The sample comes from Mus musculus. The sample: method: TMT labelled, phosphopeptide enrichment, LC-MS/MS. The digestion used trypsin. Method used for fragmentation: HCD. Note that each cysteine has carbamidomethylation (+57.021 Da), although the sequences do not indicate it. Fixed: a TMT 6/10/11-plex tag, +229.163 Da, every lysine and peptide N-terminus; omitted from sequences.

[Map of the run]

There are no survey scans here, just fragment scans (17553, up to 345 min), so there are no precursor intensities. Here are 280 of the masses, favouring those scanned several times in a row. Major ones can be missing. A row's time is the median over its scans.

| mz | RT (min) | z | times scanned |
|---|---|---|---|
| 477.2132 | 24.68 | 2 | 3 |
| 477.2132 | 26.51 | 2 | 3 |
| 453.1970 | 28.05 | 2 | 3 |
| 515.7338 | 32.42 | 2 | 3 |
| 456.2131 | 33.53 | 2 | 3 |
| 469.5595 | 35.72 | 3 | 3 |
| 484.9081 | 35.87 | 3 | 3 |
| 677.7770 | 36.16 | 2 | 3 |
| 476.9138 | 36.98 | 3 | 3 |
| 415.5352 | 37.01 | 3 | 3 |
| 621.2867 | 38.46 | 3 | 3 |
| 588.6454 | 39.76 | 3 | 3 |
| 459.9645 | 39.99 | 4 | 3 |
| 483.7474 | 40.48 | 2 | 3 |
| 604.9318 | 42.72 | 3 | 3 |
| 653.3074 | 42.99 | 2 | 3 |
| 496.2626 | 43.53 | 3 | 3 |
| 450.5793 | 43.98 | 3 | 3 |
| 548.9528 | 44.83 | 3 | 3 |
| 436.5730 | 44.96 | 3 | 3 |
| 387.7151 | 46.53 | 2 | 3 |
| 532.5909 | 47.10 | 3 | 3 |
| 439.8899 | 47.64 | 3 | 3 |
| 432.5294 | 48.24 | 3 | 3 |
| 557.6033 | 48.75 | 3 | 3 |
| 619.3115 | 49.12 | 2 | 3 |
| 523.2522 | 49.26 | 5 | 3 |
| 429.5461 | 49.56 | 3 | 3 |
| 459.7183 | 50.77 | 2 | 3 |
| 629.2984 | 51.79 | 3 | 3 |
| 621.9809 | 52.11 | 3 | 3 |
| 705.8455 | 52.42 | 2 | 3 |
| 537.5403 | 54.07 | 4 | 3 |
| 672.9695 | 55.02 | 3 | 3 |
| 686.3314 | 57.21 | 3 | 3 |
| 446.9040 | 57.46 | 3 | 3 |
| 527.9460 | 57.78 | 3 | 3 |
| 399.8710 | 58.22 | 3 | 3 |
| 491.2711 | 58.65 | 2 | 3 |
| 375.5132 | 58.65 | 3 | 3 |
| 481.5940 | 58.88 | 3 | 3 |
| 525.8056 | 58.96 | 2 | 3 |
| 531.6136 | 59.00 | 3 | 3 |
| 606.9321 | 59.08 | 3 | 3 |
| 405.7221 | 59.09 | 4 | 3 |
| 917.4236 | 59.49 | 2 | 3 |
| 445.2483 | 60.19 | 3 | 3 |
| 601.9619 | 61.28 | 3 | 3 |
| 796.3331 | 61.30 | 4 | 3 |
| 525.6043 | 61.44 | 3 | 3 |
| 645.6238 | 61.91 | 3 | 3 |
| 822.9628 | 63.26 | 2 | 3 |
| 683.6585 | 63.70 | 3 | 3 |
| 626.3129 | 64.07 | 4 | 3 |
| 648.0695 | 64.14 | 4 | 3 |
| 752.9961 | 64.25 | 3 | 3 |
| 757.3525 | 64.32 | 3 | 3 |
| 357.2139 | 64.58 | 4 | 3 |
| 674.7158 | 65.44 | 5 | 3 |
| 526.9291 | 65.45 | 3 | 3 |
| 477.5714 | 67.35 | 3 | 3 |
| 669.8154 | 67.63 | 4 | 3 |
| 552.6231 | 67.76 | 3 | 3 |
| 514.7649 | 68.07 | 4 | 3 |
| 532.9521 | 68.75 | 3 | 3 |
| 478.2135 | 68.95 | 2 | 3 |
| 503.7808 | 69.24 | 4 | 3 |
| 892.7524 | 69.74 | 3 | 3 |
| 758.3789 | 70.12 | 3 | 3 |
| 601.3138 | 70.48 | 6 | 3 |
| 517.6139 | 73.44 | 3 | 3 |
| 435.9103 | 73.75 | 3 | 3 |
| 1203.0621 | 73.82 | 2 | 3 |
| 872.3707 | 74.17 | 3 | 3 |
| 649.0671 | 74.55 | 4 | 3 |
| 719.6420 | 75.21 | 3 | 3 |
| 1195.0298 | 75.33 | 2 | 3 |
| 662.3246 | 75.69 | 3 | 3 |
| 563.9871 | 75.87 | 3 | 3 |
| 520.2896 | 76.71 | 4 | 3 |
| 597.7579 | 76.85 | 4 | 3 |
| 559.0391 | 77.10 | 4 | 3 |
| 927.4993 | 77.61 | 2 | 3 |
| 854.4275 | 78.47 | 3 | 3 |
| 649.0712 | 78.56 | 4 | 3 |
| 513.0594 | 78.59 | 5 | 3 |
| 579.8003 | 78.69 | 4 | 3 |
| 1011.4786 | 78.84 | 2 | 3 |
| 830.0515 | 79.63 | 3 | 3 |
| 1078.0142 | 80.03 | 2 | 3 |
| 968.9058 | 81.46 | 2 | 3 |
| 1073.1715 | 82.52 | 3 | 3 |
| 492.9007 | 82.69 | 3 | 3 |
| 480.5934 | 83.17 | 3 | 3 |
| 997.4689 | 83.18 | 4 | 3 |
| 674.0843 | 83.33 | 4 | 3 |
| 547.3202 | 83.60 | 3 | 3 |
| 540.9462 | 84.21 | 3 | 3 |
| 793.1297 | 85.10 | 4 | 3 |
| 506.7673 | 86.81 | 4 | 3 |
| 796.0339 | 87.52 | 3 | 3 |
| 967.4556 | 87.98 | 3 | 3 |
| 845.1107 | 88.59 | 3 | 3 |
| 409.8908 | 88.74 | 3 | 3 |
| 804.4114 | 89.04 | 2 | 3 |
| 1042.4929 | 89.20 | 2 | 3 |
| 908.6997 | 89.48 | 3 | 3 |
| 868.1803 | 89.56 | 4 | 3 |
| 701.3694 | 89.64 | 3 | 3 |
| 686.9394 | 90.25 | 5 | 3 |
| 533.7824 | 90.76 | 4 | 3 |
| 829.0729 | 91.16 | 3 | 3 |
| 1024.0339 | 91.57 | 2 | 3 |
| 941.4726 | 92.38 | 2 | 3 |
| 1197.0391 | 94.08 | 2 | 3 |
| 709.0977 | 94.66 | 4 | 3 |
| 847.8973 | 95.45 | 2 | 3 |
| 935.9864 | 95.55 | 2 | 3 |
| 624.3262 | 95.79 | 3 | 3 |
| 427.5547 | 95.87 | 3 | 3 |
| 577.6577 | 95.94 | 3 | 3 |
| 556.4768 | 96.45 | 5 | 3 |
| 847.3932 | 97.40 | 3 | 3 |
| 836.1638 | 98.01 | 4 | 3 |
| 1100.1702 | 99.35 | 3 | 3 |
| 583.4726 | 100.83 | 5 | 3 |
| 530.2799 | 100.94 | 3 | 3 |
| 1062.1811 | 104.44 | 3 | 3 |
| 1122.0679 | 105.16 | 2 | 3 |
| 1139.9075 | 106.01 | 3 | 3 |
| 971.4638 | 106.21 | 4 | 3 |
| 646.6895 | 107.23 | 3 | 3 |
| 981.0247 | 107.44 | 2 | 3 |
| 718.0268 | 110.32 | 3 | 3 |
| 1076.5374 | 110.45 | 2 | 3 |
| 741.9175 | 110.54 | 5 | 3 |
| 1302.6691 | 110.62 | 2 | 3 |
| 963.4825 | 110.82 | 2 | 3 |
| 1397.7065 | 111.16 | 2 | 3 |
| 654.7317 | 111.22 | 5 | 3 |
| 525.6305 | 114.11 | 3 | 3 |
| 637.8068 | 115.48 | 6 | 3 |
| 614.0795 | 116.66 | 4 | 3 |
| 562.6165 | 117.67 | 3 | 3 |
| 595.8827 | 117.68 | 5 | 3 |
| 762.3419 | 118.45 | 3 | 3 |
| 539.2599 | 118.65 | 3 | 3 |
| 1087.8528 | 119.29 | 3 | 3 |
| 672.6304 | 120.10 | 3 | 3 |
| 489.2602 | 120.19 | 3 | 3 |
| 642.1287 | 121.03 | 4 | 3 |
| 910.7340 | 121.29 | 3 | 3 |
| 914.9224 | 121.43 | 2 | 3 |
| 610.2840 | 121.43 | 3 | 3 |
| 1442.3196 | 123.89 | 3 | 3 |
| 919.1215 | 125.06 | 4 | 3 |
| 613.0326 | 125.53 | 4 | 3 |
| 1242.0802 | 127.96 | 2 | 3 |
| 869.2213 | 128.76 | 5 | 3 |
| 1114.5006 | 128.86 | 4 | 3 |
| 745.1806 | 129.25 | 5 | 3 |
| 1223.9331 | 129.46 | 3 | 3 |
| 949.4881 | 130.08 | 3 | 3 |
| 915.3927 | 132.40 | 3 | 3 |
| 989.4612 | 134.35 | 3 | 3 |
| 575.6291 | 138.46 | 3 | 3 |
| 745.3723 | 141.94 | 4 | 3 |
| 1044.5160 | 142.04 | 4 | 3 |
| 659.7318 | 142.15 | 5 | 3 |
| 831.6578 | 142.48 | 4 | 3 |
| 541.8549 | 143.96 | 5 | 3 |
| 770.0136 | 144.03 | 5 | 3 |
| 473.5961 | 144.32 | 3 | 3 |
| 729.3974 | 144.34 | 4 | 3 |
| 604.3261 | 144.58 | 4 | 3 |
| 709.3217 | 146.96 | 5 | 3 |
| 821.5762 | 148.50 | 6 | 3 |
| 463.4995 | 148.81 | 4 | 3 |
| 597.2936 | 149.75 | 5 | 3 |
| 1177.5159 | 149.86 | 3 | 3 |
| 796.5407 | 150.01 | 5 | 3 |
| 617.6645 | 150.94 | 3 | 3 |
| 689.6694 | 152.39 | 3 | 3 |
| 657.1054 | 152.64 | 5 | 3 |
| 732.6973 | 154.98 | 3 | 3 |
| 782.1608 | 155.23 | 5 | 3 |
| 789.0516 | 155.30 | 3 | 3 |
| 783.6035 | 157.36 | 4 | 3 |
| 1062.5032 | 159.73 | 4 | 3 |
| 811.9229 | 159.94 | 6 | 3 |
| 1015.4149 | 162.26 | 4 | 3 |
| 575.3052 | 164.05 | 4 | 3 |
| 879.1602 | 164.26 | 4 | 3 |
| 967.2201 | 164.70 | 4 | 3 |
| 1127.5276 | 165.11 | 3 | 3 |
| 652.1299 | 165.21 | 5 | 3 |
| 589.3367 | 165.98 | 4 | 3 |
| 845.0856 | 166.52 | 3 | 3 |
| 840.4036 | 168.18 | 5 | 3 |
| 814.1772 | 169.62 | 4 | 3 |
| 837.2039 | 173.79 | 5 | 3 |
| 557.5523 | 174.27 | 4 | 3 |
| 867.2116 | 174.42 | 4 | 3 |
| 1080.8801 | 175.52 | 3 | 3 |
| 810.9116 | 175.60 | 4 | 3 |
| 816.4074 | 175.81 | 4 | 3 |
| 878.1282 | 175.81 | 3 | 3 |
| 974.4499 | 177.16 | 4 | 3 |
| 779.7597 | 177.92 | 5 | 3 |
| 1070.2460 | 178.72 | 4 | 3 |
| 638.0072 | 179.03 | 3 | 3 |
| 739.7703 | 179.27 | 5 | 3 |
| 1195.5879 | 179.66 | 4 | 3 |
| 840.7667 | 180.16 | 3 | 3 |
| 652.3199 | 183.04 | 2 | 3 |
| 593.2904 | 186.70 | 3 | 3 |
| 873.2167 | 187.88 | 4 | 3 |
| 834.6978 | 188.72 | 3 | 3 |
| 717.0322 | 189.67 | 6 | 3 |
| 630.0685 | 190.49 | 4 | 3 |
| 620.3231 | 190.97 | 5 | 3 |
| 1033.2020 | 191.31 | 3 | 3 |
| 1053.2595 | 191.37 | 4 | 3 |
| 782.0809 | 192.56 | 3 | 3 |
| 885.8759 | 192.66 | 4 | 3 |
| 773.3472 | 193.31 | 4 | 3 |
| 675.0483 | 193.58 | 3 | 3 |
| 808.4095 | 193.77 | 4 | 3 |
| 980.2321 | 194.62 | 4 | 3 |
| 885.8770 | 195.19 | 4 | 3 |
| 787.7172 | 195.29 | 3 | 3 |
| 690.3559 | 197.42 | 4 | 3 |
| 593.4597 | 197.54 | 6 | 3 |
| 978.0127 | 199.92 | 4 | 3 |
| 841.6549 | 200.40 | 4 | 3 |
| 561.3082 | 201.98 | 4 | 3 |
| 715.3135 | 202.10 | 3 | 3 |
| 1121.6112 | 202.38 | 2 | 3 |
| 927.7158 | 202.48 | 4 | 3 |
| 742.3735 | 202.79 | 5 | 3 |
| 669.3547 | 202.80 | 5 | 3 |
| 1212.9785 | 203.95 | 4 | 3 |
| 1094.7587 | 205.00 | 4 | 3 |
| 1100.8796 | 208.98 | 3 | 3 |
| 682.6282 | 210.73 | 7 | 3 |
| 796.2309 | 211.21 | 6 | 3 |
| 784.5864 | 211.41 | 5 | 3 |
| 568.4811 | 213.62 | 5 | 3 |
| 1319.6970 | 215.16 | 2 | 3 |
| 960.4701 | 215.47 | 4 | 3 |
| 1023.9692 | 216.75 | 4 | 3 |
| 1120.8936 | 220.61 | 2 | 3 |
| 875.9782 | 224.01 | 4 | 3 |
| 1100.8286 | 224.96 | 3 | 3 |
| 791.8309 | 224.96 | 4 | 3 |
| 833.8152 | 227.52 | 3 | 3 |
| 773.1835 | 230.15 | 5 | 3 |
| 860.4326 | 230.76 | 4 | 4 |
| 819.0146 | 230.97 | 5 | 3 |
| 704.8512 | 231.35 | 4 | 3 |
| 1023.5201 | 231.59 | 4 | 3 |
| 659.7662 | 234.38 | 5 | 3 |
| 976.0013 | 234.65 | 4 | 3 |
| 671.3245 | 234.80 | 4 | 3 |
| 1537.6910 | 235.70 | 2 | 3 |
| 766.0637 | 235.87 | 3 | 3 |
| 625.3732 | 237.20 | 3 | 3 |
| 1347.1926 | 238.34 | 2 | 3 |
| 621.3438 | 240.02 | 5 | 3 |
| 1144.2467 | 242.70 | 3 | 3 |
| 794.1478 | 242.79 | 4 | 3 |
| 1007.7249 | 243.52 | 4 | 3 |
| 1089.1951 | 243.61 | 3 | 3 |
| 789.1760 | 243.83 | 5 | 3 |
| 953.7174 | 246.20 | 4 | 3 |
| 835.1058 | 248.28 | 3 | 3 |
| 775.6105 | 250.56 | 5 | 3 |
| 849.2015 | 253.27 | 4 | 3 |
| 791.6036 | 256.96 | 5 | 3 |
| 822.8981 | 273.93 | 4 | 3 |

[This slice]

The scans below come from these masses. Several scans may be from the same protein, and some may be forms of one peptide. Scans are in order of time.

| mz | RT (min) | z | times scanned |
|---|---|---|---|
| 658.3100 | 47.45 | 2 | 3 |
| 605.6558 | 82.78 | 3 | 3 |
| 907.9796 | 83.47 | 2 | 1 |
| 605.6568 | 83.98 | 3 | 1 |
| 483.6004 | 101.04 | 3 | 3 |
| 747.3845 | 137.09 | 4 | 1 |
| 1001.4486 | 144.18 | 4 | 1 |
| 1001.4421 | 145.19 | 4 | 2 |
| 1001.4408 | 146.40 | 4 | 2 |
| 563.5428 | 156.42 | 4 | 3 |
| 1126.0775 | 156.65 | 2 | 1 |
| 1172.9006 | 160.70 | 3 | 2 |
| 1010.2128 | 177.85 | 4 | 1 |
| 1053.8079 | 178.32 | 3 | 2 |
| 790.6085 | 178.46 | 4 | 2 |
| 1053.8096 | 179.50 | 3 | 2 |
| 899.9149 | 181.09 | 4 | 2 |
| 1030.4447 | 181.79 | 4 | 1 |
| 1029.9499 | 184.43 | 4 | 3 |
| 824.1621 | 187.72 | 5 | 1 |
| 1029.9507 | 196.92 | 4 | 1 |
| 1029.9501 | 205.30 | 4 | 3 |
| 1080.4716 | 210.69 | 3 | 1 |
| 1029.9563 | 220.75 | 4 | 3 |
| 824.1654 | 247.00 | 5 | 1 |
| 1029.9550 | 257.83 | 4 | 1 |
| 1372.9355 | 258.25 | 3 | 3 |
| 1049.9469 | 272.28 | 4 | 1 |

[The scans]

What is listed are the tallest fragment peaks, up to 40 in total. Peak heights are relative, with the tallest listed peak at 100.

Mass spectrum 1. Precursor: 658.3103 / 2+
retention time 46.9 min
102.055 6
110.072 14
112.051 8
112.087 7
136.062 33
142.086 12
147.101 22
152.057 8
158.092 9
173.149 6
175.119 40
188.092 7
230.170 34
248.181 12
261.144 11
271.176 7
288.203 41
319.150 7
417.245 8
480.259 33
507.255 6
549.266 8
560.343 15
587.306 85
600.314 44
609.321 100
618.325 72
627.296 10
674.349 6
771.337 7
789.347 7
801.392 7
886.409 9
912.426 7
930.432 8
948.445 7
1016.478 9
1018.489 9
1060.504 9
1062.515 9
Candidates, best first:
  S(ph)GTSQEELR - toss-up, 45%
  SGTS(ph)QEELR - long shot, 30%
  SGT(ph)SQEELR - long shot, 20%
Peak labels (first sequence):
102.06 → Imm-E
112.09 → Imm-R-NH3
158.09 → y1-NH3
175.12 → y1
230.17 → intact tag
271.18 → y2-NH3
288.20 → y2
417.25 → y3
609.32 → p-H3PO4²⁺
674.35 → y5
801.39 → b6-H3PO4
930.43 → b7-H3PO4

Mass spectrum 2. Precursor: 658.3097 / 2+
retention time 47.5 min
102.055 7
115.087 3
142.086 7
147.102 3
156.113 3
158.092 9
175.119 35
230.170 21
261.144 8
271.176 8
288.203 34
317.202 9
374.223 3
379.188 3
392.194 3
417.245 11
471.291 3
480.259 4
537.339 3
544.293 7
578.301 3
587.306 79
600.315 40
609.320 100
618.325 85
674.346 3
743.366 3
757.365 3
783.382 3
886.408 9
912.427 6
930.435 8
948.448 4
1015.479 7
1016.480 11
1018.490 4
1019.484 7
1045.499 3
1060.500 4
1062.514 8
Candidates, best first:
  SGTS(ph)QEELR - likely, 80%
  SGT(ph)SQEELR - long shot, 20%
Peak labels (first sequence):
102.06 → Imm-E
158.09 → y1-NH3
175.12 → y1
230.17 → intact tag
271.18 → y2-NH3
288.20 → y2
317.20 → b1
374.22 → b2
417.25 → y3
544.29 → b4-H3PO4
609.32 → p-H3PO4²⁺
674.35 → y5
743.37 → y6-H3PO4
930.44 → b7-H3PO4

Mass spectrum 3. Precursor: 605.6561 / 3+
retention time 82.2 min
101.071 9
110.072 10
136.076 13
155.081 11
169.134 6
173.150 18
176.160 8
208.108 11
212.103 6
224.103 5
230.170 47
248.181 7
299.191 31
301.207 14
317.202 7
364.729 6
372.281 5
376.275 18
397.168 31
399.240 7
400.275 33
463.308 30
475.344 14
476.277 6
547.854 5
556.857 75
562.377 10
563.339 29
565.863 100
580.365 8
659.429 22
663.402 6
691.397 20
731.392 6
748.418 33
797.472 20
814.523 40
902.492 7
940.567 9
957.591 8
Candidates, best first:
  AVYQGPGSS(ph)PVKS - very likely, 95%
  AVYQGPGS(ph)SPVKS - long shot, 5%
Peak labels (first sequence):
101.07 → Imm-Q
136.08 → Imm-Y
212.10 → internal-GPG
230.17 → intact tag
301.21 → b1
364.73 → y5-H3PO4²⁺
372.28 → a2
400.28 → b2
463.31 → y2
562.38 → y3
563.34 → b3
659.43 → y4
663.40 → a4
691.40 → b4
731.39 → b5-NH3
748.42 → b5
902.49 → b7

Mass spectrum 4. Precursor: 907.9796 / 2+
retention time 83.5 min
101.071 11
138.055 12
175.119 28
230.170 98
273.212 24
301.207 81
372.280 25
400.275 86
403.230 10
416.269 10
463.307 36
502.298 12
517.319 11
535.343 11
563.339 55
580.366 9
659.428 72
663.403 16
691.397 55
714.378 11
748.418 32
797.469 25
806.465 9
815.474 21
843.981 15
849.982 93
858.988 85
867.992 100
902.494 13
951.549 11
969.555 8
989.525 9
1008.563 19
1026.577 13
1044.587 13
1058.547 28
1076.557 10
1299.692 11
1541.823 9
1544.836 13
Same neutral mass as scan 3, in a different charge state. Shared peaks include that scan's b1, b2, b3, b4, b5, b7, y2 and y4.
Candidates, best first:
  AVYQGPGSS(ph)PVKS - near certain, 99%
Peak labels:
101.07 → Imm-Q
230.17 → intact tag
273.21 → a1
301.21 → b1
372.28 → a2
400.28 → b2
463.31 → y2
535.34 → a3
563.34 → b3
659.43 → y4
663.40 → a4
691.40 → b4
748.42 → b5
806.47 → b12-H3PO4²⁺
858.99 → p-H3PO4²⁺
902.49 → b7
969.56 → y8-H3PO4
989.53 → b8
1026.58 → y9-H3PO4
1058.55 → b9-H3PO4

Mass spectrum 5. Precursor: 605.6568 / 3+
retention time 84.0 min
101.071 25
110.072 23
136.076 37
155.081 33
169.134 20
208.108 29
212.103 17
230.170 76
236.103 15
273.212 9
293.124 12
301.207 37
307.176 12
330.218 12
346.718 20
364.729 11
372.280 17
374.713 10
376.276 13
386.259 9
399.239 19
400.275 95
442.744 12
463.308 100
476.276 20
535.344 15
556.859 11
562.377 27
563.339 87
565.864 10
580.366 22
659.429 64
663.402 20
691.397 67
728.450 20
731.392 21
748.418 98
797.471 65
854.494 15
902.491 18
The same precursor as scan 3, but 2 min later. Recurring here: scan 3's b2, b3, b4, b5, b7, y2, y3 and y4.
Candidates, best first:
  AVYQGPGSS(ph)PVKS - very likely, 95%
Peak labels:
101.07 → Imm-Q
136.08 → Imm-Y
155.08 → internal-GP
212.10 → internal-GPG
230.17 → intact tag
273.21 → a1
301.21 → b1
330.22 → y4²⁺
364.73 → y5-H3PO4²⁺
372.28 → a2
400.28 → b2
463.31 → y2
535.34 → a3
562.38 → y3
563.34 → b3
659.43 → y4
663.40 → a4
691.40 → b4
728.45 → y5-H3PO4
731.39 → b5-NH3
748.42 → b5
902.49 → b7

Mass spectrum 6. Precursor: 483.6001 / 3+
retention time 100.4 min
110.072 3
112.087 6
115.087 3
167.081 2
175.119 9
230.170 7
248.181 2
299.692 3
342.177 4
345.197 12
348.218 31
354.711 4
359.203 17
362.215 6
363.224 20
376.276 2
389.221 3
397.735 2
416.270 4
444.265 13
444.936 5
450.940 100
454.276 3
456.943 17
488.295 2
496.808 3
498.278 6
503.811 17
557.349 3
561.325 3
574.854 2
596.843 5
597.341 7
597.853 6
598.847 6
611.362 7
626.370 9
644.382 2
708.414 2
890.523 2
Candidates, best first:
  DVLS(ph)PLRPSR - near certain, 99%
Peak labels:
112.09 → Imm-R-NH3
175.12 → y1
230.17 → intact tag
342.18 → y3-NH3
345.20 → b1
354.71 → y6-NH3²⁺
359.20 → y3
363.22 → y6²⁺
397.74 → y7-H3PO4²⁺
416.27 → a2
444.27 → b2
450.94 → p-H3PO4³⁺
454.28 → y8-H3PO4²⁺
496.81 → b7-H3PO4²⁺
498.28 → y4-NH3
503.81 → y9-H3PO4²⁺
557.35 → b3
611.36 → y5-NH3
626.37 → b4-H3PO4
708.41 → y6-NH3

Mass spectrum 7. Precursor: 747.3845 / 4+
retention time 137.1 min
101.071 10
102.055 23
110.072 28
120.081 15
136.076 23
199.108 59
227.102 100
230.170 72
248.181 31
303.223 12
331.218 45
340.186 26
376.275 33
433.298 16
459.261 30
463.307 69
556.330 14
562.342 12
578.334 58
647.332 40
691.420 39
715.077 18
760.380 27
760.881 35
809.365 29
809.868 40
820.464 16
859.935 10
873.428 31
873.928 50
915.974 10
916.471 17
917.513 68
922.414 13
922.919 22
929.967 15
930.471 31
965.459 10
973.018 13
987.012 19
Candidates, best first:
  TPQPCSRPAS(ph)PEPELLPELDSK - likely, 80%
  TPQPCS(ph)RPASPEPELLPELDSK - long shot, 15%
Peak labels (first sequence):
101.07 → Imm-Q
102.06 → Imm-E
199.11 → internal-PE-CO
227.10 → internal-PE
230.17 → intact tag
303.22 → a1
331.22 → b1
340.19 → internal-PEL
376.28 → y1
459.26 → y6²⁺
463.31 → y2
556.33 → b3
578.33 → y3
647.33 → b10-H3PO4²⁺
691.42 → y4
760.38 → b12-H3PO4²⁺
760.88 → b12-H3PO4²⁺ M+1
809.37 → b12²⁺
809.87 → b12²⁺ M+1
820.46 → y5
873.43 → b14-H3PO4²⁺
873.93 → b14-H3PO4²⁺ M+1
917.51 → y6
922.41 → b14²⁺
922.92 → b14²⁺ M+1
929.97 → b15-H3PO4²⁺
930.47 → b15-H3PO4²⁺ M+1

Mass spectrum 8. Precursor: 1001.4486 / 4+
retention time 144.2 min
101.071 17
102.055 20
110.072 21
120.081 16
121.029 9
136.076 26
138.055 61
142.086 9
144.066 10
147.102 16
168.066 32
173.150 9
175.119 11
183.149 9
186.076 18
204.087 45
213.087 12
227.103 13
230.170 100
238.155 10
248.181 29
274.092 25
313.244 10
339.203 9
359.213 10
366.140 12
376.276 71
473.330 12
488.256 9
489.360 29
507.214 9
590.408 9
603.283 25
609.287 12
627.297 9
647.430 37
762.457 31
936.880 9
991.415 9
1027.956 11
Candidates, best first:
  EEDGS(ph)FDYS(ph)DEDNKPLQGSQTS(ph)LDGTIK - long shot, 15%
  EEDGS(ph)FDYSDEDNKPLQGS(ph)QTS(ph)LDGTIK - long shot, 15%
  EEDGS(ph)FDYS(ph)DEDNKPLQGS(ph)QTSLDGTIK - long shot, 10%
  EEDGS(ph)FDYSDEDNKPLQGSQT(ph)S(ph)LDGTIK - long shot, 10%
  none of these - toss-up, 50%
Peak labels (first sequence):
101.07 → Imm-Q
102.06 → Imm-E
120.08 → Imm-F
136.08 → Imm-Y
230.17 → intact tag
339.20 → internal-PLQ
359.21 → b1
376.28 → y1
488.26 → b2
489.36 → y2
590.41 → y3
603.28 → b3
647.43 → y4
762.46 → y5
991.42 → b7-H3PO4

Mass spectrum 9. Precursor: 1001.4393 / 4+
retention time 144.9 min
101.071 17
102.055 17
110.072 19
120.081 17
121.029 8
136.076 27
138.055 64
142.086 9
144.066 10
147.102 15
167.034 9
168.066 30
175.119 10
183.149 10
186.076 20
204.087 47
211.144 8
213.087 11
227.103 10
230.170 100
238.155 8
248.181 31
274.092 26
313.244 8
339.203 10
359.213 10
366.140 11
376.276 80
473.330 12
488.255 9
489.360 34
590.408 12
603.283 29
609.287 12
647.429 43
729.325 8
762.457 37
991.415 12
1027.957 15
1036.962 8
Candidates, best first:
  EEDGS(ph)FDYS(ph)DEDNKPLQGSQTS(ph)LDGTIK - long shot, 15%
  EEDGS(ph)FDYS(ph)DEDNKPLQGS(ph)QTSLDGTIK - long shot, 10%
  EEDGS(ph)FDYSDEDNKPLQGS(ph)QTS(ph)LDGTIK - long shot, 10%
  EEDGS(ph)FDYS(ph)DEDNKPLQGSQT(ph)SLDGTIK - long shot, 10%
  none of these - toss-up, 55%
Peak labels (first sequence):
101.07 → Imm-Q
102.06 → Imm-E
120.08 → Imm-F
136.08 → Imm-Y
230.17 → intact tag
339.20 → internal-PLQ
359.21 → b1
376.28 → y1
488.26 → b2
489.36 → y2
590.41 → y3
603.28 → b3
647.43 → y4
729.33 → b5-H3PO4
762.46 → y5
991.42 → b7-H3PO4

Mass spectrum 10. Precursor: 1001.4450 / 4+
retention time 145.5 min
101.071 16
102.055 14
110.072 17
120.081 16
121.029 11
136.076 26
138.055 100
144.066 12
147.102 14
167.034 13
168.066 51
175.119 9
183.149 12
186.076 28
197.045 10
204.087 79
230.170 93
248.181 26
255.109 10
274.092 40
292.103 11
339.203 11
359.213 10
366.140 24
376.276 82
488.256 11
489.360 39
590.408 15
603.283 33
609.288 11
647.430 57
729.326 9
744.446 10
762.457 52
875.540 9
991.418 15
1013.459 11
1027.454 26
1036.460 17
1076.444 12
Candidates, best first:
  EEDGS(ph)FDYS(ph)DEDNKPLQGSQTS(ph)LDGTIK - long shot, 15%
  EEDGS(ph)FDYSDEDNKPLQGS(ph)QTS(ph)LDGTIK - long shot, 15%
  EEDGS(ph)FDYS(ph)DEDNKPLQGS(ph)QTSLDGTIK - long shot, 15%
  EEDGS(ph)FDYS(ph)DEDNKPLQGSQT(ph)SLDGTIK - long shot, 10%
  none of these - toss-up, 45%
Peak labels (first sequence):
101.07 → Imm-Q
102.06 → Imm-E
120.08 → Imm-F
136.08 → Imm-Y
230.17 → intact tag
339.20 → internal-PLQ
359.21 → b1
376.28 → y1
488.26 → b2
489.36 → y2
590.41 → y3
603.28 → b3
647.43 → y4
729.33 → b5-H3PO4
744.45 → y5-H2O
762.46 → y5
875.54 → y6
991.42 → b7-H3PO4
1076.44 → b14-H3PO4²⁺

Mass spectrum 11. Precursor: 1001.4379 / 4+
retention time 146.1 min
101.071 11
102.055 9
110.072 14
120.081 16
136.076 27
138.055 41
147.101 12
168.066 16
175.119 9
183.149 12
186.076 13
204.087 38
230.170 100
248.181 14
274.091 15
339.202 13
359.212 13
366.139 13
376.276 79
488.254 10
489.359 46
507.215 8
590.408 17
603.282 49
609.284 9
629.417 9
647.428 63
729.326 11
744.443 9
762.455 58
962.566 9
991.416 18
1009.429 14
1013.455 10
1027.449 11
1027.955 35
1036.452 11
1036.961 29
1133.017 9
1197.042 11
Candidates, best first:
  EEDGSFDYS(ph)DEDNKPLQGS(ph)QT(ph)SLDGTIK - long shot, 20%
  EEDGS(ph)FDYSDEDNKPLQGS(ph)QT(ph)SLDGTIK - long shot, 10%
  EEDGSFDYS(ph)DEDNKPLQGS(ph)QTS(ph)LDGTIK - long shot, 5%
  EEDGS(ph)FDYS(ph)DEDNKPLQGS(ph)QTSLDGTIK - long shot, 5%
  none of these - toss-up, 60%
Peak labels (first sequence):
101.07 → Imm-Q
102.06 → Imm-E
120.08 → Imm-F
136.08 → Imm-Y
230.17 → intact tag
339.20 → internal-PLQ
359.21 → b1
376.28 → y1
488.25 → b2
489.36 → y2
590.41 → y3
603.28 → b3
629.42 → y4-H2O
647.43 → y4
729.33 → b5-H2O
744.44 → y5-H2O
762.46 → y5
962.57 → y7
991.42 → b7-H2O
1009.43 → b7
1036.45 → b14-H3PO4²⁺

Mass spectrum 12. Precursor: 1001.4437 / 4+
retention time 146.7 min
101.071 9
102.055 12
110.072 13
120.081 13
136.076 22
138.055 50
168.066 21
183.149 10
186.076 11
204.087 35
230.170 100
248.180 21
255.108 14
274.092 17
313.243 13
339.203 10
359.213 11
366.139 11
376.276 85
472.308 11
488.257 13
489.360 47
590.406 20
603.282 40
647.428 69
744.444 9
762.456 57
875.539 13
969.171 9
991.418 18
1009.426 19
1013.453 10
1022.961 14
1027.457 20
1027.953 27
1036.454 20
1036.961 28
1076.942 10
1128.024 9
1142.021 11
Candidates, best first:
  EEDGS(ph)FDYSDEDNKPLQGS(ph)QTS(ph)LDGTIK - long shot, 20%
  EEDGS(ph)FDYSDEDNKPLQGS(ph)QT(ph)SLDGTIK - long shot, 10%
  EEDGSFDYS(ph)DEDNKPLQGS(ph)QTS(ph)LDGTIK - long shot, 10%
  EEDGS(ph)FDYSDEDNKPLQGSQT(ph)S(ph)LDGTIK - long shot, 10%
  none of these - toss-up, 50%
Peak labels (first sequence):
101.07 → Imm-Q
102.06 → Imm-E
120.08 → Imm-F
136.08 → Imm-Y
230.17 → intact tag
339.20 → internal-PLQ
359.21 → b1
376.28 → y1
472.31 → internal-NK
488.26 → b2
489.36 → y2
590.41 → y3
603.28 → b3
647.43 → y4
744.44 → y5-H2O
762.46 → y5
875.54 → y6
991.42 → b7-H3PO4
1036.45 → b14-H3PO4²⁺
1036.96 → b14-H3PO4²⁺ M+1
1076.94 → b14-NH3²⁺

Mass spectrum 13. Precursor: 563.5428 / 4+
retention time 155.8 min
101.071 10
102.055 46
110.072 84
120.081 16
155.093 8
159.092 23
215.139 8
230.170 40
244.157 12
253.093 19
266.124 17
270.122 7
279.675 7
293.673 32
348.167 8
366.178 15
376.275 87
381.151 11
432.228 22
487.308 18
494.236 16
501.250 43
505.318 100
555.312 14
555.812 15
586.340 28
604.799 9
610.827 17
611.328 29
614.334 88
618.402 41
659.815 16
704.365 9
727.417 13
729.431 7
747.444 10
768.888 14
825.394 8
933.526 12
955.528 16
Candidates, best first:
  SDS(ph)LILDHQWELEK - near certain, 98%
Peak labels:
101.07 → Imm-Q
102.06 → Imm-E
110.07 → Imm-H
159.09 → Imm-W
230.17 → intact tag
244.16 → y2-H2O²⁺
253.09 → internal-DH
266.12 → internal-HQ
366.18 → internal-LDH
376.28 → y1
381.15 → internal-DHQ
432.23 → b2
487.31 → y2-H2O
494.24 → internal-LDHQ
501.25 → b3-H3PO4
505.32 → y2
610.83 → b9-H3PO4²⁺
614.33 → b4-H3PO4
618.40 → y3
659.82 → b9²⁺
727.42 → b5-H3PO4
729.43 → y4-H2O
747.44 → y4
825.39 → b5
933.53 → y5
955.53 → b7-H3PO4

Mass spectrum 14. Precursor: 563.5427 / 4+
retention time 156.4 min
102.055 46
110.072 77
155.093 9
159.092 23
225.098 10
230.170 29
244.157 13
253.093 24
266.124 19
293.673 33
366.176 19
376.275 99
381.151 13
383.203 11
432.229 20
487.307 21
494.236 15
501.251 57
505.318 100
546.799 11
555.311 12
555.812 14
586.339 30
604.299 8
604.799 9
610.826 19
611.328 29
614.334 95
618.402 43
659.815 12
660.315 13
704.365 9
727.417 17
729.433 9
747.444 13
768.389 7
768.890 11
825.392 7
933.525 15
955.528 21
The same precursor as scan 13. Recurring here: scan 13's b2, b5, b9²⁺, y1, y2, y3, y4 and y5.
Candidates, best first:
  SDS(ph)LILDHQWELEK - very likely, 95%
Peak labels:
102.06 → Imm-E
110.07 → Imm-H
159.09 → Imm-W
225.10 → internal-DH-CO
230.17 → intact tag
244.16 → y2-H2O²⁺
253.09 → internal-DH
266.12 → internal-HQ
366.18 → internal-LDH
376.28 → y1
381.15 → internal-DHQ
432.23 → b2
487.31 → y2-H2O
494.24 → internal-LDHQ
501.25 → b3-H3PO4
505.32 → y2
546.80 → b8-H3PO4²⁺
610.83 → b9-H3PO4²⁺
614.33 → b4-H3PO4
618.40 → y3
659.82 → b9²⁺
660.32 → b9²⁺ M+1
727.42 → b5-H3PO4
729.43 → y4-H2O
747.44 → y4
768.39 → b11-H3PO4²⁺
768.89 → b11-H3PO4²⁺ M+1
825.39 → b5
933.53 → y5
955.53 → b7-H3PO4

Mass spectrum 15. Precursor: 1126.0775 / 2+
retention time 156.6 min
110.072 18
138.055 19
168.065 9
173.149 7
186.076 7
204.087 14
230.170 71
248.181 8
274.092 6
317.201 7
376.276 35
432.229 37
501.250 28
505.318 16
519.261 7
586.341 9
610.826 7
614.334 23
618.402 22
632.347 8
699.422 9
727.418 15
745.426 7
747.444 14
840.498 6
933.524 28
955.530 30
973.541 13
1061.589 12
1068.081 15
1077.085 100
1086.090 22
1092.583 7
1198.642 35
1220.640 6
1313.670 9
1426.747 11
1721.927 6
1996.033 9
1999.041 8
Same neutral mass as scan 14, at another charge and at about the same time. Shared peaks include that scan's b2, y1, y2, y3, y4 and y5.
Candidates, best first:
  SDS(ph)LILDHQWELEK - near certain, 99%
Peak labels:
110.07 → Imm-H
230.17 → intact tag
317.20 → b1
376.28 → y1
432.23 → b2
501.25 → b3-H3PO4
505.32 → y2
610.83 → b9-H3PO4²⁺
614.33 → b4-H3PO4
618.40 → y3
727.42 → b5-H3PO4
747.44 → y4
840.50 → b6-H3PO4
933.52 → y5
955.53 → b7-H3PO4
1061.59 → y6
1077.09 → p-H3PO4²⁺
1092.58 → b8-H3PO4
1198.64 → y7
1220.64 → b9-H3PO4
1313.67 → y8
1426.75 → y9
1721.93 → y12-H3PO4

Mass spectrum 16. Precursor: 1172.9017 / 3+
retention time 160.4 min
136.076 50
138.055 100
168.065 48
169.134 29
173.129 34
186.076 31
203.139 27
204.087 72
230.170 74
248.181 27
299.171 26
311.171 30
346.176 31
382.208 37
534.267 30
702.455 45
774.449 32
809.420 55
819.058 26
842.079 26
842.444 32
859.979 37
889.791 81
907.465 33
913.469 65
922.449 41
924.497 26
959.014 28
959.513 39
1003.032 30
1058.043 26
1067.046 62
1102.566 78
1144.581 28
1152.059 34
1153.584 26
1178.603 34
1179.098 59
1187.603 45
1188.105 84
Candidates, best first:
  KDKEETEGNES(ph)SEATS(ph)PVNAIYSLA - toss-up, 45%
  KDKEETEGNES(ph)SEATSPVNAIYS(ph)LA - long shot, 15%
  KDKEETEGNESS(ph)EATS(ph)PVNAIYSLA - long shot, 10%
  KDKEETEGNES(ph)SEAT(ph)SPVNAIYSLA - long shot, 5%
  none of these - long shot, 25%
Peak labels (first sequence):
136.08 → Imm-Y
203.14 → y2
230.17 → intact tag
299.17 → internal-NAI
311.17 → internal-PVN
382.21 → internal-PVNA
702.46 → b2
774.45 → b7²⁺
859.98 → b9²⁺
924.50 → b10²⁺
959.01 → b11-H3PO4²⁺
959.51 → b11-H3PO4²⁺ M+1
1067.05 → b13-H3PO4²⁺
1102.57 → b14-H3PO4²⁺

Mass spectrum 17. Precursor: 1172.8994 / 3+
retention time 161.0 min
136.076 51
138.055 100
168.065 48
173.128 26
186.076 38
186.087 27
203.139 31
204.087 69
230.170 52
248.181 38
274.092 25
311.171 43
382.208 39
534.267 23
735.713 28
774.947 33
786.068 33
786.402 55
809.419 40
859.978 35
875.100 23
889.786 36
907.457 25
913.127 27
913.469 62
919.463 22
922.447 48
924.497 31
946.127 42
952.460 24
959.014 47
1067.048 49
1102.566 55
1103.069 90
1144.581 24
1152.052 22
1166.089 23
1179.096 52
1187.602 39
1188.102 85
Candidates, best first:
  KDKEETEGNES(ph)SEATS(ph)PVNAIYSLA - toss-up, 50%
  KDKEETEGNES(ph)SEATSPVNAIYS(ph)LA - long shot, 15%
  KDKEETEGNESS(ph)EATS(ph)PVNAIYSLA - long shot, 10%
  KDKEETEGNES(ph)SEAT(ph)SPVNAIYSLA - long shot, 5%
  none of these - long shot, 20%
Peak labels (first sequence):
136.08 → Imm-Y
203.14 → y2
230.17 → intact tag
859.98 → b9²⁺
924.50 → b10²⁺
959.01 → b11-H3PO4²⁺
1067.05 → b13-H3PO4²⁺
1102.57 → b14-H3PO4²⁺
1103.07 → b14-H3PO4²⁺ M+1

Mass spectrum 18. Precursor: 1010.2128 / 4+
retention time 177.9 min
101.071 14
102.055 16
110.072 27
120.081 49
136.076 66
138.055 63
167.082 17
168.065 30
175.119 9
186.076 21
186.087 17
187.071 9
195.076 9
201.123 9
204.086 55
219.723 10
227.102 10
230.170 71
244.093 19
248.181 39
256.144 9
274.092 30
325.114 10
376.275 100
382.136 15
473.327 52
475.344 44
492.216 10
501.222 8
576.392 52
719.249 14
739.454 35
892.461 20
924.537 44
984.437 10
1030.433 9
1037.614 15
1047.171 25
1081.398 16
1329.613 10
Candidates, best first:
  QQES(ph)DDSLVDYGEGGEGQFNEDGSFIGQYTVK picked at isotope +1 - toss-up, 50%
  QQESDDS(ph)LVDYGEGGEGQFNEDGSFIGQYTVK picked at isotope +1 - long shot, 10%
  none of these - toss-up, 40%
Peak labels (first sequence):
101.07 → Imm-Q
102.06 → Imm-E
120.08 → Imm-F
136.08 → Imm-Y
230.17 → intact tag
244.09 → internal-GEG
376.28 → y1
475.34 → y2
576.39 → y3
739.45 → y4
924.54 → y6
1037.61 → y7
1081.40 → b7-H2O

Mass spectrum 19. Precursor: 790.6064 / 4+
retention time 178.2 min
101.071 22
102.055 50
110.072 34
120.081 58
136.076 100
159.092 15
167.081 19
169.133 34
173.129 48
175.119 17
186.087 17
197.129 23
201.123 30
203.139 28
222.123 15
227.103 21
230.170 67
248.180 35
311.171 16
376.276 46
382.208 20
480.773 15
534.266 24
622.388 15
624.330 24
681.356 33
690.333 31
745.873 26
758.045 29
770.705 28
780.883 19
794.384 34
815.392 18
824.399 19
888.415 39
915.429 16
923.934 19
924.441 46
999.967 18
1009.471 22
Candidates, best first:
  DKEETEGNES(ph)SEATS(ph)PVNAIYSLA - long shot, 20%
  DKEETEGNESS(ph)EATS(ph)PVNAIYSLA - long shot, 20%
  DKEETEGNESSEATS(ph)PVNAIYS(ph)LA - long shot, 5%
  DKEETEGNES(ph)SEATSPVNAIYS(ph)LA - long shot, 5%
  none of these - toss-up, 50%
Peak labels (first sequence):
102.06 → Imm-E
136.08 → Imm-Y
203.14 → y2
230.17 → intact tag
311.17 → internal-PVN
382.21 → internal-PVNA
480.77 → b4²⁺
624.33 → b7²⁺
681.36 → b8²⁺
745.87 → b9²⁺
888.42 → b12-H3PO4²⁺
923.93 → b13-H3PO4²⁺

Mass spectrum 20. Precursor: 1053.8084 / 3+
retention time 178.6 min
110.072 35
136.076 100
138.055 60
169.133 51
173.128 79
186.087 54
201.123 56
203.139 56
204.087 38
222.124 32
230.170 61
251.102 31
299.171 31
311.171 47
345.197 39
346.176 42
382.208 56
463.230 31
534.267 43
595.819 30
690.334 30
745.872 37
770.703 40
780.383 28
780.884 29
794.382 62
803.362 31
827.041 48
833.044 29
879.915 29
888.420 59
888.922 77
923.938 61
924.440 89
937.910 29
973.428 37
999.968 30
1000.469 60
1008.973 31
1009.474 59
Candidates, best first:
  DKEETEGNES(ph)SEATS(ph)PVNAIYSLA - toss-up, 50%
  DKEETEGNES(ph)SEATSPVNAIY(ph)SLA - long shot, 10%
  DKEETEGNES(ph)SEATSPVNAIYS(ph)LA - long shot, 10%
  DKEETEGNESS(ph)EATS(ph)PVNAIYSLA - long shot, 10%
  none of these - long shot, 20%
Peak labels (first sequence):
136.08 → Imm-Y
203.14 → y2
230.17 → intact tag
299.17 → internal-NAI
311.17 → internal-PVN
345.20 → b1
382.21 → internal-PVNA
595.82 → b6²⁺
745.87 → b9²⁺
780.38 → b10-H3PO4²⁺
780.88 → b10-H3PO4²⁺ M+1
888.42 → b12-H3PO4²⁺
888.92 → b12-H3PO4²⁺ M+1
923.94 → b13-H3PO4²⁺
924.44 → b13-H3PO4²⁺ M+1

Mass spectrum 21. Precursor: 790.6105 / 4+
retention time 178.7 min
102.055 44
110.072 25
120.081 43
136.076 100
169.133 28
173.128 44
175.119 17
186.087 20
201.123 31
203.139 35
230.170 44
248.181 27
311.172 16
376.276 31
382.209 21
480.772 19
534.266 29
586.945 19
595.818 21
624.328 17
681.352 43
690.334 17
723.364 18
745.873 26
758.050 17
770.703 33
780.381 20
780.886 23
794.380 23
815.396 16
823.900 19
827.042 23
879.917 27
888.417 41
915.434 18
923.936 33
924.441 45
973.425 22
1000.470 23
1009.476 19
Candidates, best first:
  DKEETEGNES(ph)SEATS(ph)PVNAIYSLA - toss-up, 40%
  DKEETEGNES(ph)SEATSPVNAIYS(ph)LA - long shot, 15%
  DKEETEGNESS(ph)EATS(ph)PVNAIYSLA - long shot, 10%
  DKEETEGNES(ph)SEATSPVNAIY(ph)SLA - long shot, 10%
  none of these - long shot, 25%
Peak labels (first sequence):
102.06 → Imm-E
136.08 → Imm-Y
203.14 → y2
230.17 → intact tag
311.17 → internal-PVN
382.21 → internal-PVNA
480.77 → b4²⁺
595.82 → b6²⁺
624.33 → b7²⁺
681.35 → b8²⁺
745.87 → b9²⁺
780.38 → b10-H3PO4²⁺
780.89 → b10-H3PO4²⁺ M+1
823.90 → b11-H3PO4²⁺
888.42 → b12-H3PO4²⁺
923.94 → b13-H3PO4²⁺
924.44 → b13-H3PO4²⁺ M+1

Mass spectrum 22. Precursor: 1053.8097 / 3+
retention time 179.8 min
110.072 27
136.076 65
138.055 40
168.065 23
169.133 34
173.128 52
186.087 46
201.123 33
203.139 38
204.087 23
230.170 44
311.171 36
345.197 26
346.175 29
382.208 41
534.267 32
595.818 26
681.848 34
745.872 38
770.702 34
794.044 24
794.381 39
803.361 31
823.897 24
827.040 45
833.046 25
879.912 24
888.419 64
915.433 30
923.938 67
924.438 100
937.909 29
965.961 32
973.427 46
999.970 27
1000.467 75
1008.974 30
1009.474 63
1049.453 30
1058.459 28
Candidates, best first:
  DKEETEGNESS(ph)EATS(ph)PVNAIYSLA - long shot, 30%
  DKEETEGNES(ph)SEATS(ph)PVNAIYSLA - long shot, 25%
  DKEETEGNESS(ph)EATSPVNAIY(ph)SLA - long shot, 5%
  DKEETEGNESS(ph)EATSPVNAIYS(ph)LA - long shot, 5%
  none of these - long shot, 35%
Peak labels (first sequence):
136.08 → Imm-Y
203.14 → y2
230.17 → intact tag
311.17 → internal-PVN
345.20 → b1
382.21 → internal-PVNA
595.82 → b6²⁺
745.87 → b9²⁺
823.90 → b11-H3PO4²⁺
888.42 → b12-H3PO4²⁺
923.94 → b13-H3PO4²⁺
924.44 → b13-H3PO4²⁺ M+1

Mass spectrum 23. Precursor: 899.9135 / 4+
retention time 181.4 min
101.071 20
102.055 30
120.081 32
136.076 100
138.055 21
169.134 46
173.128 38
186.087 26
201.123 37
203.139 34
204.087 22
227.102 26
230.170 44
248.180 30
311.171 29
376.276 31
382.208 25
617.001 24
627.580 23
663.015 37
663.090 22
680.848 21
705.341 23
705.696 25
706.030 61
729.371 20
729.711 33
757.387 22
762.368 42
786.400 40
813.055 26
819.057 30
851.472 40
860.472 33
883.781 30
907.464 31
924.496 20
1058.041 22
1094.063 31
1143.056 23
Candidates, best first:
  KDKEETEGNESS(ph)EATS(ph)PVNAIYS(ph)LA - long shot, 10%
  KDKEETEGNES(ph)SEATS(ph)PVNAIYS(ph)LA - long shot, 10%
  KDKEETEGNESSEAT(ph)S(ph)PVNAIYS(ph)LA - long shot, 5%
  KDKEETEGNESSEATS(ph)PVNAIY(ph)S(ph)LA - long shot, 5%
  none of these - likely, 70%
Peak labels (first sequence):
102.06 → Imm-E
136.08 → Imm-Y
203.14 → y2
230.17 → intact tag
851.47 → b9-NH3²⁺
924.50 → b10²⁺
1143.06 → b14-NH3²⁺

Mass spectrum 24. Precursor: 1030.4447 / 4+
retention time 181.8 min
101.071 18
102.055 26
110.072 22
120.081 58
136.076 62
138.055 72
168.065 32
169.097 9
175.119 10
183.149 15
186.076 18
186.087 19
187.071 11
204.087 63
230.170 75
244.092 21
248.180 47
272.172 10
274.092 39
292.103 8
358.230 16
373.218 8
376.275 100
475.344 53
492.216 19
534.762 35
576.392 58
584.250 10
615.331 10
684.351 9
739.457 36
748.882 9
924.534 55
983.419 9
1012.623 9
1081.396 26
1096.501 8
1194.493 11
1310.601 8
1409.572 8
Candidates, best first: unassigned

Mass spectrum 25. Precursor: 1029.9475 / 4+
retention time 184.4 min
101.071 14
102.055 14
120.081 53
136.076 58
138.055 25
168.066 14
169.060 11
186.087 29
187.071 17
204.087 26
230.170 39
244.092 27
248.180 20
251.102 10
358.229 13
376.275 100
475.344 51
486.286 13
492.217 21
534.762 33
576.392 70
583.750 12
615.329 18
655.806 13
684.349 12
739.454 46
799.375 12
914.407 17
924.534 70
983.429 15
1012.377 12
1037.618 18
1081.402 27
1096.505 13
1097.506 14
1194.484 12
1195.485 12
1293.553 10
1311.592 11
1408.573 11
Candidates, best first:
  QQES(ph)DDS(ph)LVDYGEGGEGQFNEDGSFIGQYTVK - near certain, 98%
Peak labels:
101.07 → Imm-Q
102.06 → Imm-E
120.08 → Imm-F
136.08 → Imm-Y
169.06 → internal-GE-H2O
186.09 → internal-GQ
187.07 → internal-GE
230.17 → intact tag
244.09 → internal-NE
358.23 → b1
376.28 → y1
475.34 → y2
486.29 → b2
576.39 → y3
615.33 → b3
684.35 → b4-H3PO4
739.45 → y4
799.38 → b5-H3PO4
914.41 → b6-H3PO4
924.53 → y6
1012.38 → b6
1037.62 → y7
1081.40 → b7-H3PO4
1194.48 → b8-H3PO4
1195.49 → b8-H3PO4 M+1
1293.55 → b9-H3PO4
1408.57 → b10-H3PO4

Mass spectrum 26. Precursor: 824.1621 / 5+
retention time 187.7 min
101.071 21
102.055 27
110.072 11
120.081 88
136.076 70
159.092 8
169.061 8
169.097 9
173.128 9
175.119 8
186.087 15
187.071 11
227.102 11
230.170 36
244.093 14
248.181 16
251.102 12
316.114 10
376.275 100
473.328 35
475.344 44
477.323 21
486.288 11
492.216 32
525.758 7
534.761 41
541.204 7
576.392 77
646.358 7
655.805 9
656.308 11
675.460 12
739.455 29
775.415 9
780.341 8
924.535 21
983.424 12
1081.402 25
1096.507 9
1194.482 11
Same neutral mass as scan 25, at another charge, but 3 min later. Recurring here: that scan's b2, y1, y2, y3, y4 and y6.
Candidates, best first:
  QQES(ph)DDS(ph)LVDYGEGGEGQFNEDGSFIGQYTVK - very likely, 85%
  none of these - long shot, 15%
Peak labels:
101.07 → Imm-Q
102.06 → Imm-E
120.08 → Imm-F
136.08 → Imm-Y
169.06 → internal-GE-H2O
186.09 → internal-GQ
187.07 → internal-GE
230.17 → intact tag
244.09 → internal-NE
376.28 → y1
475.34 → y2
486.29 → b2
576.39 → y3
739.46 → y4
924.54 → y6
1081.40 → b7-H3PO4
1194.48 → b8-H3PO4

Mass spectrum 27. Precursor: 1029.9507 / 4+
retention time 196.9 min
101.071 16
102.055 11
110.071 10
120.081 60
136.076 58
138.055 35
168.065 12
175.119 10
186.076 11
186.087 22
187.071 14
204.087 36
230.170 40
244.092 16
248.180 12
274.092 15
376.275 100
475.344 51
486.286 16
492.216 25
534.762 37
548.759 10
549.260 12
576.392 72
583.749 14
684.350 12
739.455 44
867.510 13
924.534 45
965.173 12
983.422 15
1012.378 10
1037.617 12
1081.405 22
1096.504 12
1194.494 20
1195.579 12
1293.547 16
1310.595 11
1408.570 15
The same neutral mass as scan 26, in a different charge state, but 9 min later. The peaks in common include that scan's b2, y1, y2, y3, y4 and y6.
Candidates, best first:
  QQES(ph)DDS(ph)LVDYGEGGEGQFNEDGSFIGQYTVK - very likely, 90%
Peak labels:
101.07 → Imm-Q
102.06 → Imm-E
120.08 → Imm-F
136.08 → Imm-Y
186.09 → internal-GQ
187.07 → internal-GE
230.17 → intact tag
244.09 → internal-NE
376.28 → y1
475.34 → y2
486.29 → b2
576.39 → y3
684.35 → b4-H3PO4
739.46 → y4
867.51 → y5
924.53 → y6
1012.38 → b6
1037.62 → y7
1081.41 → b7-H3PO4
1194.49 → b8-H3PO4
1293.55 → b9-H3PO4
1408.57 → b10-H3PO4

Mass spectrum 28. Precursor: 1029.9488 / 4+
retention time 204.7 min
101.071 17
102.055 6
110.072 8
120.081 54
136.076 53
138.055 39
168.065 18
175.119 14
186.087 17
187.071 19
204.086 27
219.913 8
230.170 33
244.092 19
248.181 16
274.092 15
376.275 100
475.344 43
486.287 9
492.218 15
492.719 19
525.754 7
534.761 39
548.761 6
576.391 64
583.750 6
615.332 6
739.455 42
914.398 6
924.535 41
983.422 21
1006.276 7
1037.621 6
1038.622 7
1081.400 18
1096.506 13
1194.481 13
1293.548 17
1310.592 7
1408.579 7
The same precursor as scan 25, but 20 min later. The peaks in common include scan 25's b2, b3, y1, y2, y3, y4, y6 and y7.
Candidates, best first:
  QQES(ph)DDS(ph)LVDYGEGGEGQFNEDGSFIGQYTVK - very likely, 90%
Peak labels:
101.07 → Imm-Q
102.06 → Imm-E
120.08 → Imm-F
136.08 → Imm-Y
186.09 → internal-GQ
187.07 → internal-GE
230.17 → intact tag
244.09 → internal-NE
376.28 → y1
475.34 → y2
486.29 → b2
576.39 → y3
615.33 → b3
739.46 → y4
914.40 → b6-H3PO4
924.54 → y6
1037.62 → y7
1038.62 → y7 M+1
1081.40 → b7-H3PO4
1194.48 → b8-H3PO4
1293.55 → b9-H3PO4
1408.58 → b10-H3PO4

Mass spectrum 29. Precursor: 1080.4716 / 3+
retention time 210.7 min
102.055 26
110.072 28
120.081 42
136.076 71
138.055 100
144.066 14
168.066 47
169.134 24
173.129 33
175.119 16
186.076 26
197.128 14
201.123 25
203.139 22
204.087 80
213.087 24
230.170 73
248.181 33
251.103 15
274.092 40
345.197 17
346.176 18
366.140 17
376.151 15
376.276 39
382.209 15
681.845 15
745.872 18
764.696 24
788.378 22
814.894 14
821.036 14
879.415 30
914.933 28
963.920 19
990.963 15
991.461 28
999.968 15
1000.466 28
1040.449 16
Candidates, best first: none found

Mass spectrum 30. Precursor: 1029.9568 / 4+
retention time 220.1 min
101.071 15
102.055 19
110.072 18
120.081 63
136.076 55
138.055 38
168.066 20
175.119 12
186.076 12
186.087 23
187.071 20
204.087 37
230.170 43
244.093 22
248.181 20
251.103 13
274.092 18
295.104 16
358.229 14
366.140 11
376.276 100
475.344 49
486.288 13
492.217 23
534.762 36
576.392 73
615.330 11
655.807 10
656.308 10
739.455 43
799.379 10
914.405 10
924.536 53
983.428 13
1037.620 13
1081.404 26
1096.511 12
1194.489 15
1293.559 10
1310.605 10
Same neutral mass as scan 26, in a different charge state, but 32 min later. Recurring here: scan 26's b2, y1, y2, y3, y4 and y6.
Candidates, best first:
  QQES(ph)DDS(ph)LVDYGEGGEGQFNEDGSFIGQYTVK - very likely, 90%
Peak labels:
101.07 → Imm-Q
102.06 → Imm-E
120.08 → Imm-F
136.08 → Imm-Y
186.09 → internal-GQ
187.07 → internal-GE
230.17 → intact tag
244.09 → internal-NE
358.23 → b1
376.28 → y1
475.34 → y2
486.29 → b2
576.39 → y3
615.33 → b3
739.46 → y4
799.38 → b5-H3PO4
914.41 → b6-H3PO4
924.54 → y6
1037.62 → y7
1081.40 → b7-H3PO4
1194.49 → b8-H3PO4
1293.56 → b9-H3PO4

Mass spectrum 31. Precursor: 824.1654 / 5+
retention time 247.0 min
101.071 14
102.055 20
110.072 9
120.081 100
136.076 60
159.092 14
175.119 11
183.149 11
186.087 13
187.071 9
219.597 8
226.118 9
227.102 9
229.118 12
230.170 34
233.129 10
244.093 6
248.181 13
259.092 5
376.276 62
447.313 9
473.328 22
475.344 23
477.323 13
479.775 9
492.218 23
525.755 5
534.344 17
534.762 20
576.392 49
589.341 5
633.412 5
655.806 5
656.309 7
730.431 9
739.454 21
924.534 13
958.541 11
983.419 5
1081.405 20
Candidates, best first:
  QQES(ph)DDS(ph)LVDYGEGGEGQFNEDGSFIGQYTVK - toss-up, 45%
  QQES(ph)DDSLVDYGEGGEGQFNEDGS(ph)FIGQYTVK - long shot, 5%
  none of these - toss-up, 50%
Peak labels (first sequence):
101.07 → Imm-Q
102.06 → Imm-E
120.08 → Imm-F
136.08 → Imm-Y
186.09 → internal-GQ
187.07 → internal-GE
230.17 → intact tag
244.09 → internal-NE
376.28 → y1
475.34 → y2
576.39 → y3
739.45 → y4
924.53 → y6
1081.41 → b7-H3PO4

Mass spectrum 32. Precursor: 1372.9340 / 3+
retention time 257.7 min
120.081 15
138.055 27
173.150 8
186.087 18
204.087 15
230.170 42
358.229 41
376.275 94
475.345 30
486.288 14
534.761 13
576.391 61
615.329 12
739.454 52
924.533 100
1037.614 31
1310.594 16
Candidates, best first:
  QQES(ph)DDS(ph)LVDYGEGGEGQFNEDGSFIGQYTVK - long shot, 30%
  QQES(ph)DDSLVDYGEGGEGQFNEDGS(ph)FIGQYTVK - long shot, 20%
  QQESDDS(ph)LVDYGEGGEGQFNEDGS(ph)FIGQYTVK - long shot, 15%
  QQES(ph)DDSLVDY(ph)GEGGEGQFNEDGSFIGQYTVK - long shot, 10%
  none of these - long shot, 25%
Peak labels (first sequence):
120.08 → Imm-F
186.09 → internal-GQ
230.17 → intact tag
358.23 → b1
376.28 → y1
475.35 → y2
486.29 → b2
576.39 → y3
615.33 → b3
739.45 → y4
924.53 → y6
1037.61 → y7

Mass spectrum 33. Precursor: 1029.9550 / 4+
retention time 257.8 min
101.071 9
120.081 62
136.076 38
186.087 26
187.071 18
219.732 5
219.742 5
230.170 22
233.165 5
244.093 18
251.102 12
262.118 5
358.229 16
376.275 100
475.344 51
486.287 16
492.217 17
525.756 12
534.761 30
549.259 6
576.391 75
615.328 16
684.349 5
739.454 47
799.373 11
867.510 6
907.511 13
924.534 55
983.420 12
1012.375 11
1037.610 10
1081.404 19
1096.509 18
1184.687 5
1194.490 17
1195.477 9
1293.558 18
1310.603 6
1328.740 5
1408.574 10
Same precursor as scan 30, but 38 min later. Recurring here: that scan's b2, b3, y1, y2, y3, y4, y6 and y7.
Candidates, best first:
  QQES(ph)DDS(ph)LVDYGEGGEGQFNEDGSFIGQYTVK - near certain, 98%
Peak labels:
101.07 → Imm-Q
120.08 → Imm-F
136.08 → Imm-Y
186.09 → internal-GQ
187.07 → internal-GE
230.17 → intact tag
244.09 → internal-NE
262.12 → internal-FN
358.23 → b1
376.28 → y1
475.34 → y2
486.29 → b2
576.39 → y3
615.33 → b3
684.35 → b4-H3PO4
739.45 → y4
799.37 → b5-H3PO4
867.51 → y5
907.51 → y6-NH3
924.53 → y6
1012.38 → b6
1037.61 → y7
1081.40 → b7-H3PO4
1184.69 → y8
1194.49 → b8-H3PO4
1293.56 → b9-H3PO4
1328.74 → y10
1408.57 → b10-H3PO4

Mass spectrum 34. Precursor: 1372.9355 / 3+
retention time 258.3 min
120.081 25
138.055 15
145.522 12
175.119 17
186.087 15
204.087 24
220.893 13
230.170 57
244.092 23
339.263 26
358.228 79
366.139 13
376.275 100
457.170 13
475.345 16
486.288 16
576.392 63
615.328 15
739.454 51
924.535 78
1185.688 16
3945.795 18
Candidates, best first:
  QQES(ph)DDS(ph)LVDYGEGGEGQFNEDGSFIGQYTVK - long shot, 25%
  QQES(ph)DDSLVDYGEGGEGQFNEDGS(ph)FIGQYTVK - long shot, 25%
  QQESDDS(ph)LVDYGEGGEGQFNEDGS(ph)FIGQYTVK - long shot, 15%
  QQES(ph)DDSLVDY(ph)GEGGEGQFNEDGSFIGQYTVK - long shot, 10%
  none of these - long shot, 25%
Peak labels (first sequence):
120.08 → Imm-F
186.09 → internal-GQ
230.17 → intact tag
244.09 → internal-NE
358.23 → b1
376.28 → y1
475.35 → y2
486.29 → b2
576.39 → y3
615.33 → b3
739.45 → y4
924.54 → y6

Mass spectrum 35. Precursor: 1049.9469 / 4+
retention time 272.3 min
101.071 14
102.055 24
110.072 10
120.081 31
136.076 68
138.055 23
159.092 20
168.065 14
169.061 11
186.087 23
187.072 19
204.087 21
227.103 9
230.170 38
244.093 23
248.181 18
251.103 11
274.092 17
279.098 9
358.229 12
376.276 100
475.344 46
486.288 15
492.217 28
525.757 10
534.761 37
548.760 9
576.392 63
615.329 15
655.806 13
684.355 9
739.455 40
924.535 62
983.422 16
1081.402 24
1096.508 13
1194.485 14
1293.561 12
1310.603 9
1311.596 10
Candidates, best first:
  QQES(ph)DDS(ph)LVDYGEGGEGQFNEDGS(ph)FIGQYTVK - toss-up, 50%
  QQES(ph)DDS(ph)LVDY(ph)GEGGEGQFNEDGSFIGQYTVK - toss-up, 40%
Peak labels (first sequence):
101.07 → Imm-Q
102.06 → Imm-E
120.08 → Imm-F
136.08 → Imm-Y
169.06 → internal-GE-H2O
186.09 → internal-GQ
187.07 → internal-GE
230.17 → intact tag
244.09 → internal-NE
251.10 → internal-DY-CO
279.10 → internal-DY
358.23 → b1
376.28 → y1
475.34 → y2
486.29 → b2
576.39 → y3
615.33 → b3
684.36 → b4-H3PO4
739.46 → y4
924.54 → y6
1081.40 → b7-H3PO4
1194.49 → b8-H3PO4
1293.56 → b9-H3PO4

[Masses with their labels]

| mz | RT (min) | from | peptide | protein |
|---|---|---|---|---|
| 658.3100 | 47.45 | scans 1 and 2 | SGTS(ph)QEELR (site uncertain) | Kif1a |
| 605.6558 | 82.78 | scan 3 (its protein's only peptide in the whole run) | AVYQGPGSS(ph)PVKS (site uncertain) | Comt (rests on one peptide) |
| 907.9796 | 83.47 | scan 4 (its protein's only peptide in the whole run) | AVYQGPGSS(ph)PVKS | Comt (rests on one peptide) |
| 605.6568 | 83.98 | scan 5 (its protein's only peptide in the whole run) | AVYQGPGSS(ph)PVKS | Comt (rests on one peptide) |
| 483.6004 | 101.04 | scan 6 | DVLS(ph)PLRPSR | Kif1a |
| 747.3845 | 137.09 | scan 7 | TPQPCSRPAS(ph)PEPELLPELDSK (site uncertain) | Kif1a |
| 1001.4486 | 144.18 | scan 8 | EEDGS(ph)FDYS(ph)DEDNKPLQGSQTS(ph)LDGTIK (only a guess) | Nfasc, if the peptide is right |
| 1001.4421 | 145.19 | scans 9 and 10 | EEDGS(ph)FDYS(ph)DEDNKPLQGSQTS(ph)LDGTIK (only a guess) | Nfasc, if the peptide is right |
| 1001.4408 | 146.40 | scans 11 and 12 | EEDGS(ph)FDYSDEDNKPLQGS(ph)QTS(ph)LDGTIK (only a guess) | Nfasc, if the peptide is right |
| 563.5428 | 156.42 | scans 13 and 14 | SDS(ph)LILDHQWELEK | Kif1a |
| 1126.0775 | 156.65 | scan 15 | SDS(ph)LILDHQWELEK | Kif1a |
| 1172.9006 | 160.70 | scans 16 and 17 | KDKEETEGNES(ph)SEATS(ph)PVNAIYSLA (only a guess) | Nfasc, if the peptide is right |
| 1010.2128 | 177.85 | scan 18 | QQES(ph)DDSLVDYGEGGEGQFNEDGSFIGQYTVK picked at isotope +1 (only a guess) | Nfasc, if the peptide is right |
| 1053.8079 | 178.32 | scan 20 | DKEETEGNES(ph)SEATS(ph)PVNAIYSLA (uncertain) | Nfasc, if the peptide is right |
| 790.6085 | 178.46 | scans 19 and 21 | DKEETEGNES(ph)SEATS(ph)PVNAIYSLA (only a guess) | Nfasc, if the peptide is right |
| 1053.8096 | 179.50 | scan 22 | DKEETEGNESS(ph)EATS(ph)PVNAIYSLA (only a guess) | Nfasc, if the peptide is right |
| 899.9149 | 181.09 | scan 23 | KDKEETEGNESS(ph)EATS(ph)PVNAIYS(ph)LA (only a guess) | Nfasc, if the peptide is right |
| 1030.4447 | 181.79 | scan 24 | no label | - |
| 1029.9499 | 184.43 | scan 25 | QQES(ph)DDS(ph)LVDYGEGGEGQFNEDGSFIGQYTVK | Nfasc |
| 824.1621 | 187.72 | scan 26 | QQES(ph)DDS(ph)LVDYGEGGEGQFNEDGSFIGQYTVK | Nfasc |
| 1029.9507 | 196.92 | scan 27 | QQES(ph)DDS(ph)LVDYGEGGEGQFNEDGSFIGQYTVK | Nfasc |
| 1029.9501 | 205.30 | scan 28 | QQES(ph)DDS(ph)LVDYGEGGEGQFNEDGSFIGQYTVK | Nfasc |
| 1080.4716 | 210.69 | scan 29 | no label | - |
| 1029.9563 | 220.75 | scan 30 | QQES(ph)DDS(ph)LVDYGEGGEGQFNEDGSFIGQYTVK | Nfasc |
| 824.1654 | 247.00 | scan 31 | QQES(ph)DDS(ph)LVDYGEGGEGQFNEDGSFIGQYTVK (only a guess) | Nfasc, if the peptide is right |
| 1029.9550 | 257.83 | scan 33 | QQES(ph)DDS(ph)LVDYGEGGEGQFNEDGSFIGQYTVK | Nfasc |
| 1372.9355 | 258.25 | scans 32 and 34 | QQES(ph)DDS(ph)LVDYGEGGEGQFNEDGSFIGQYTVK (only a guess) | Nfasc, if the peptide is right |
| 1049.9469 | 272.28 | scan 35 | QQES(ph)DDS(ph)LVDYGEGGEGQFNEDGS(ph)FIGQYTVK (site uncertain) | Nfasc |

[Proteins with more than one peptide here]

- Scans 1, 2, 6, 7, 13, 14 and 15: 4 peptides of Kinesin-like protein KIF1A (Kif1a, P33173). These scans cover residues 934-942, 1090-1099, 1373-1386 and 1528-1549 of its 1695 residues.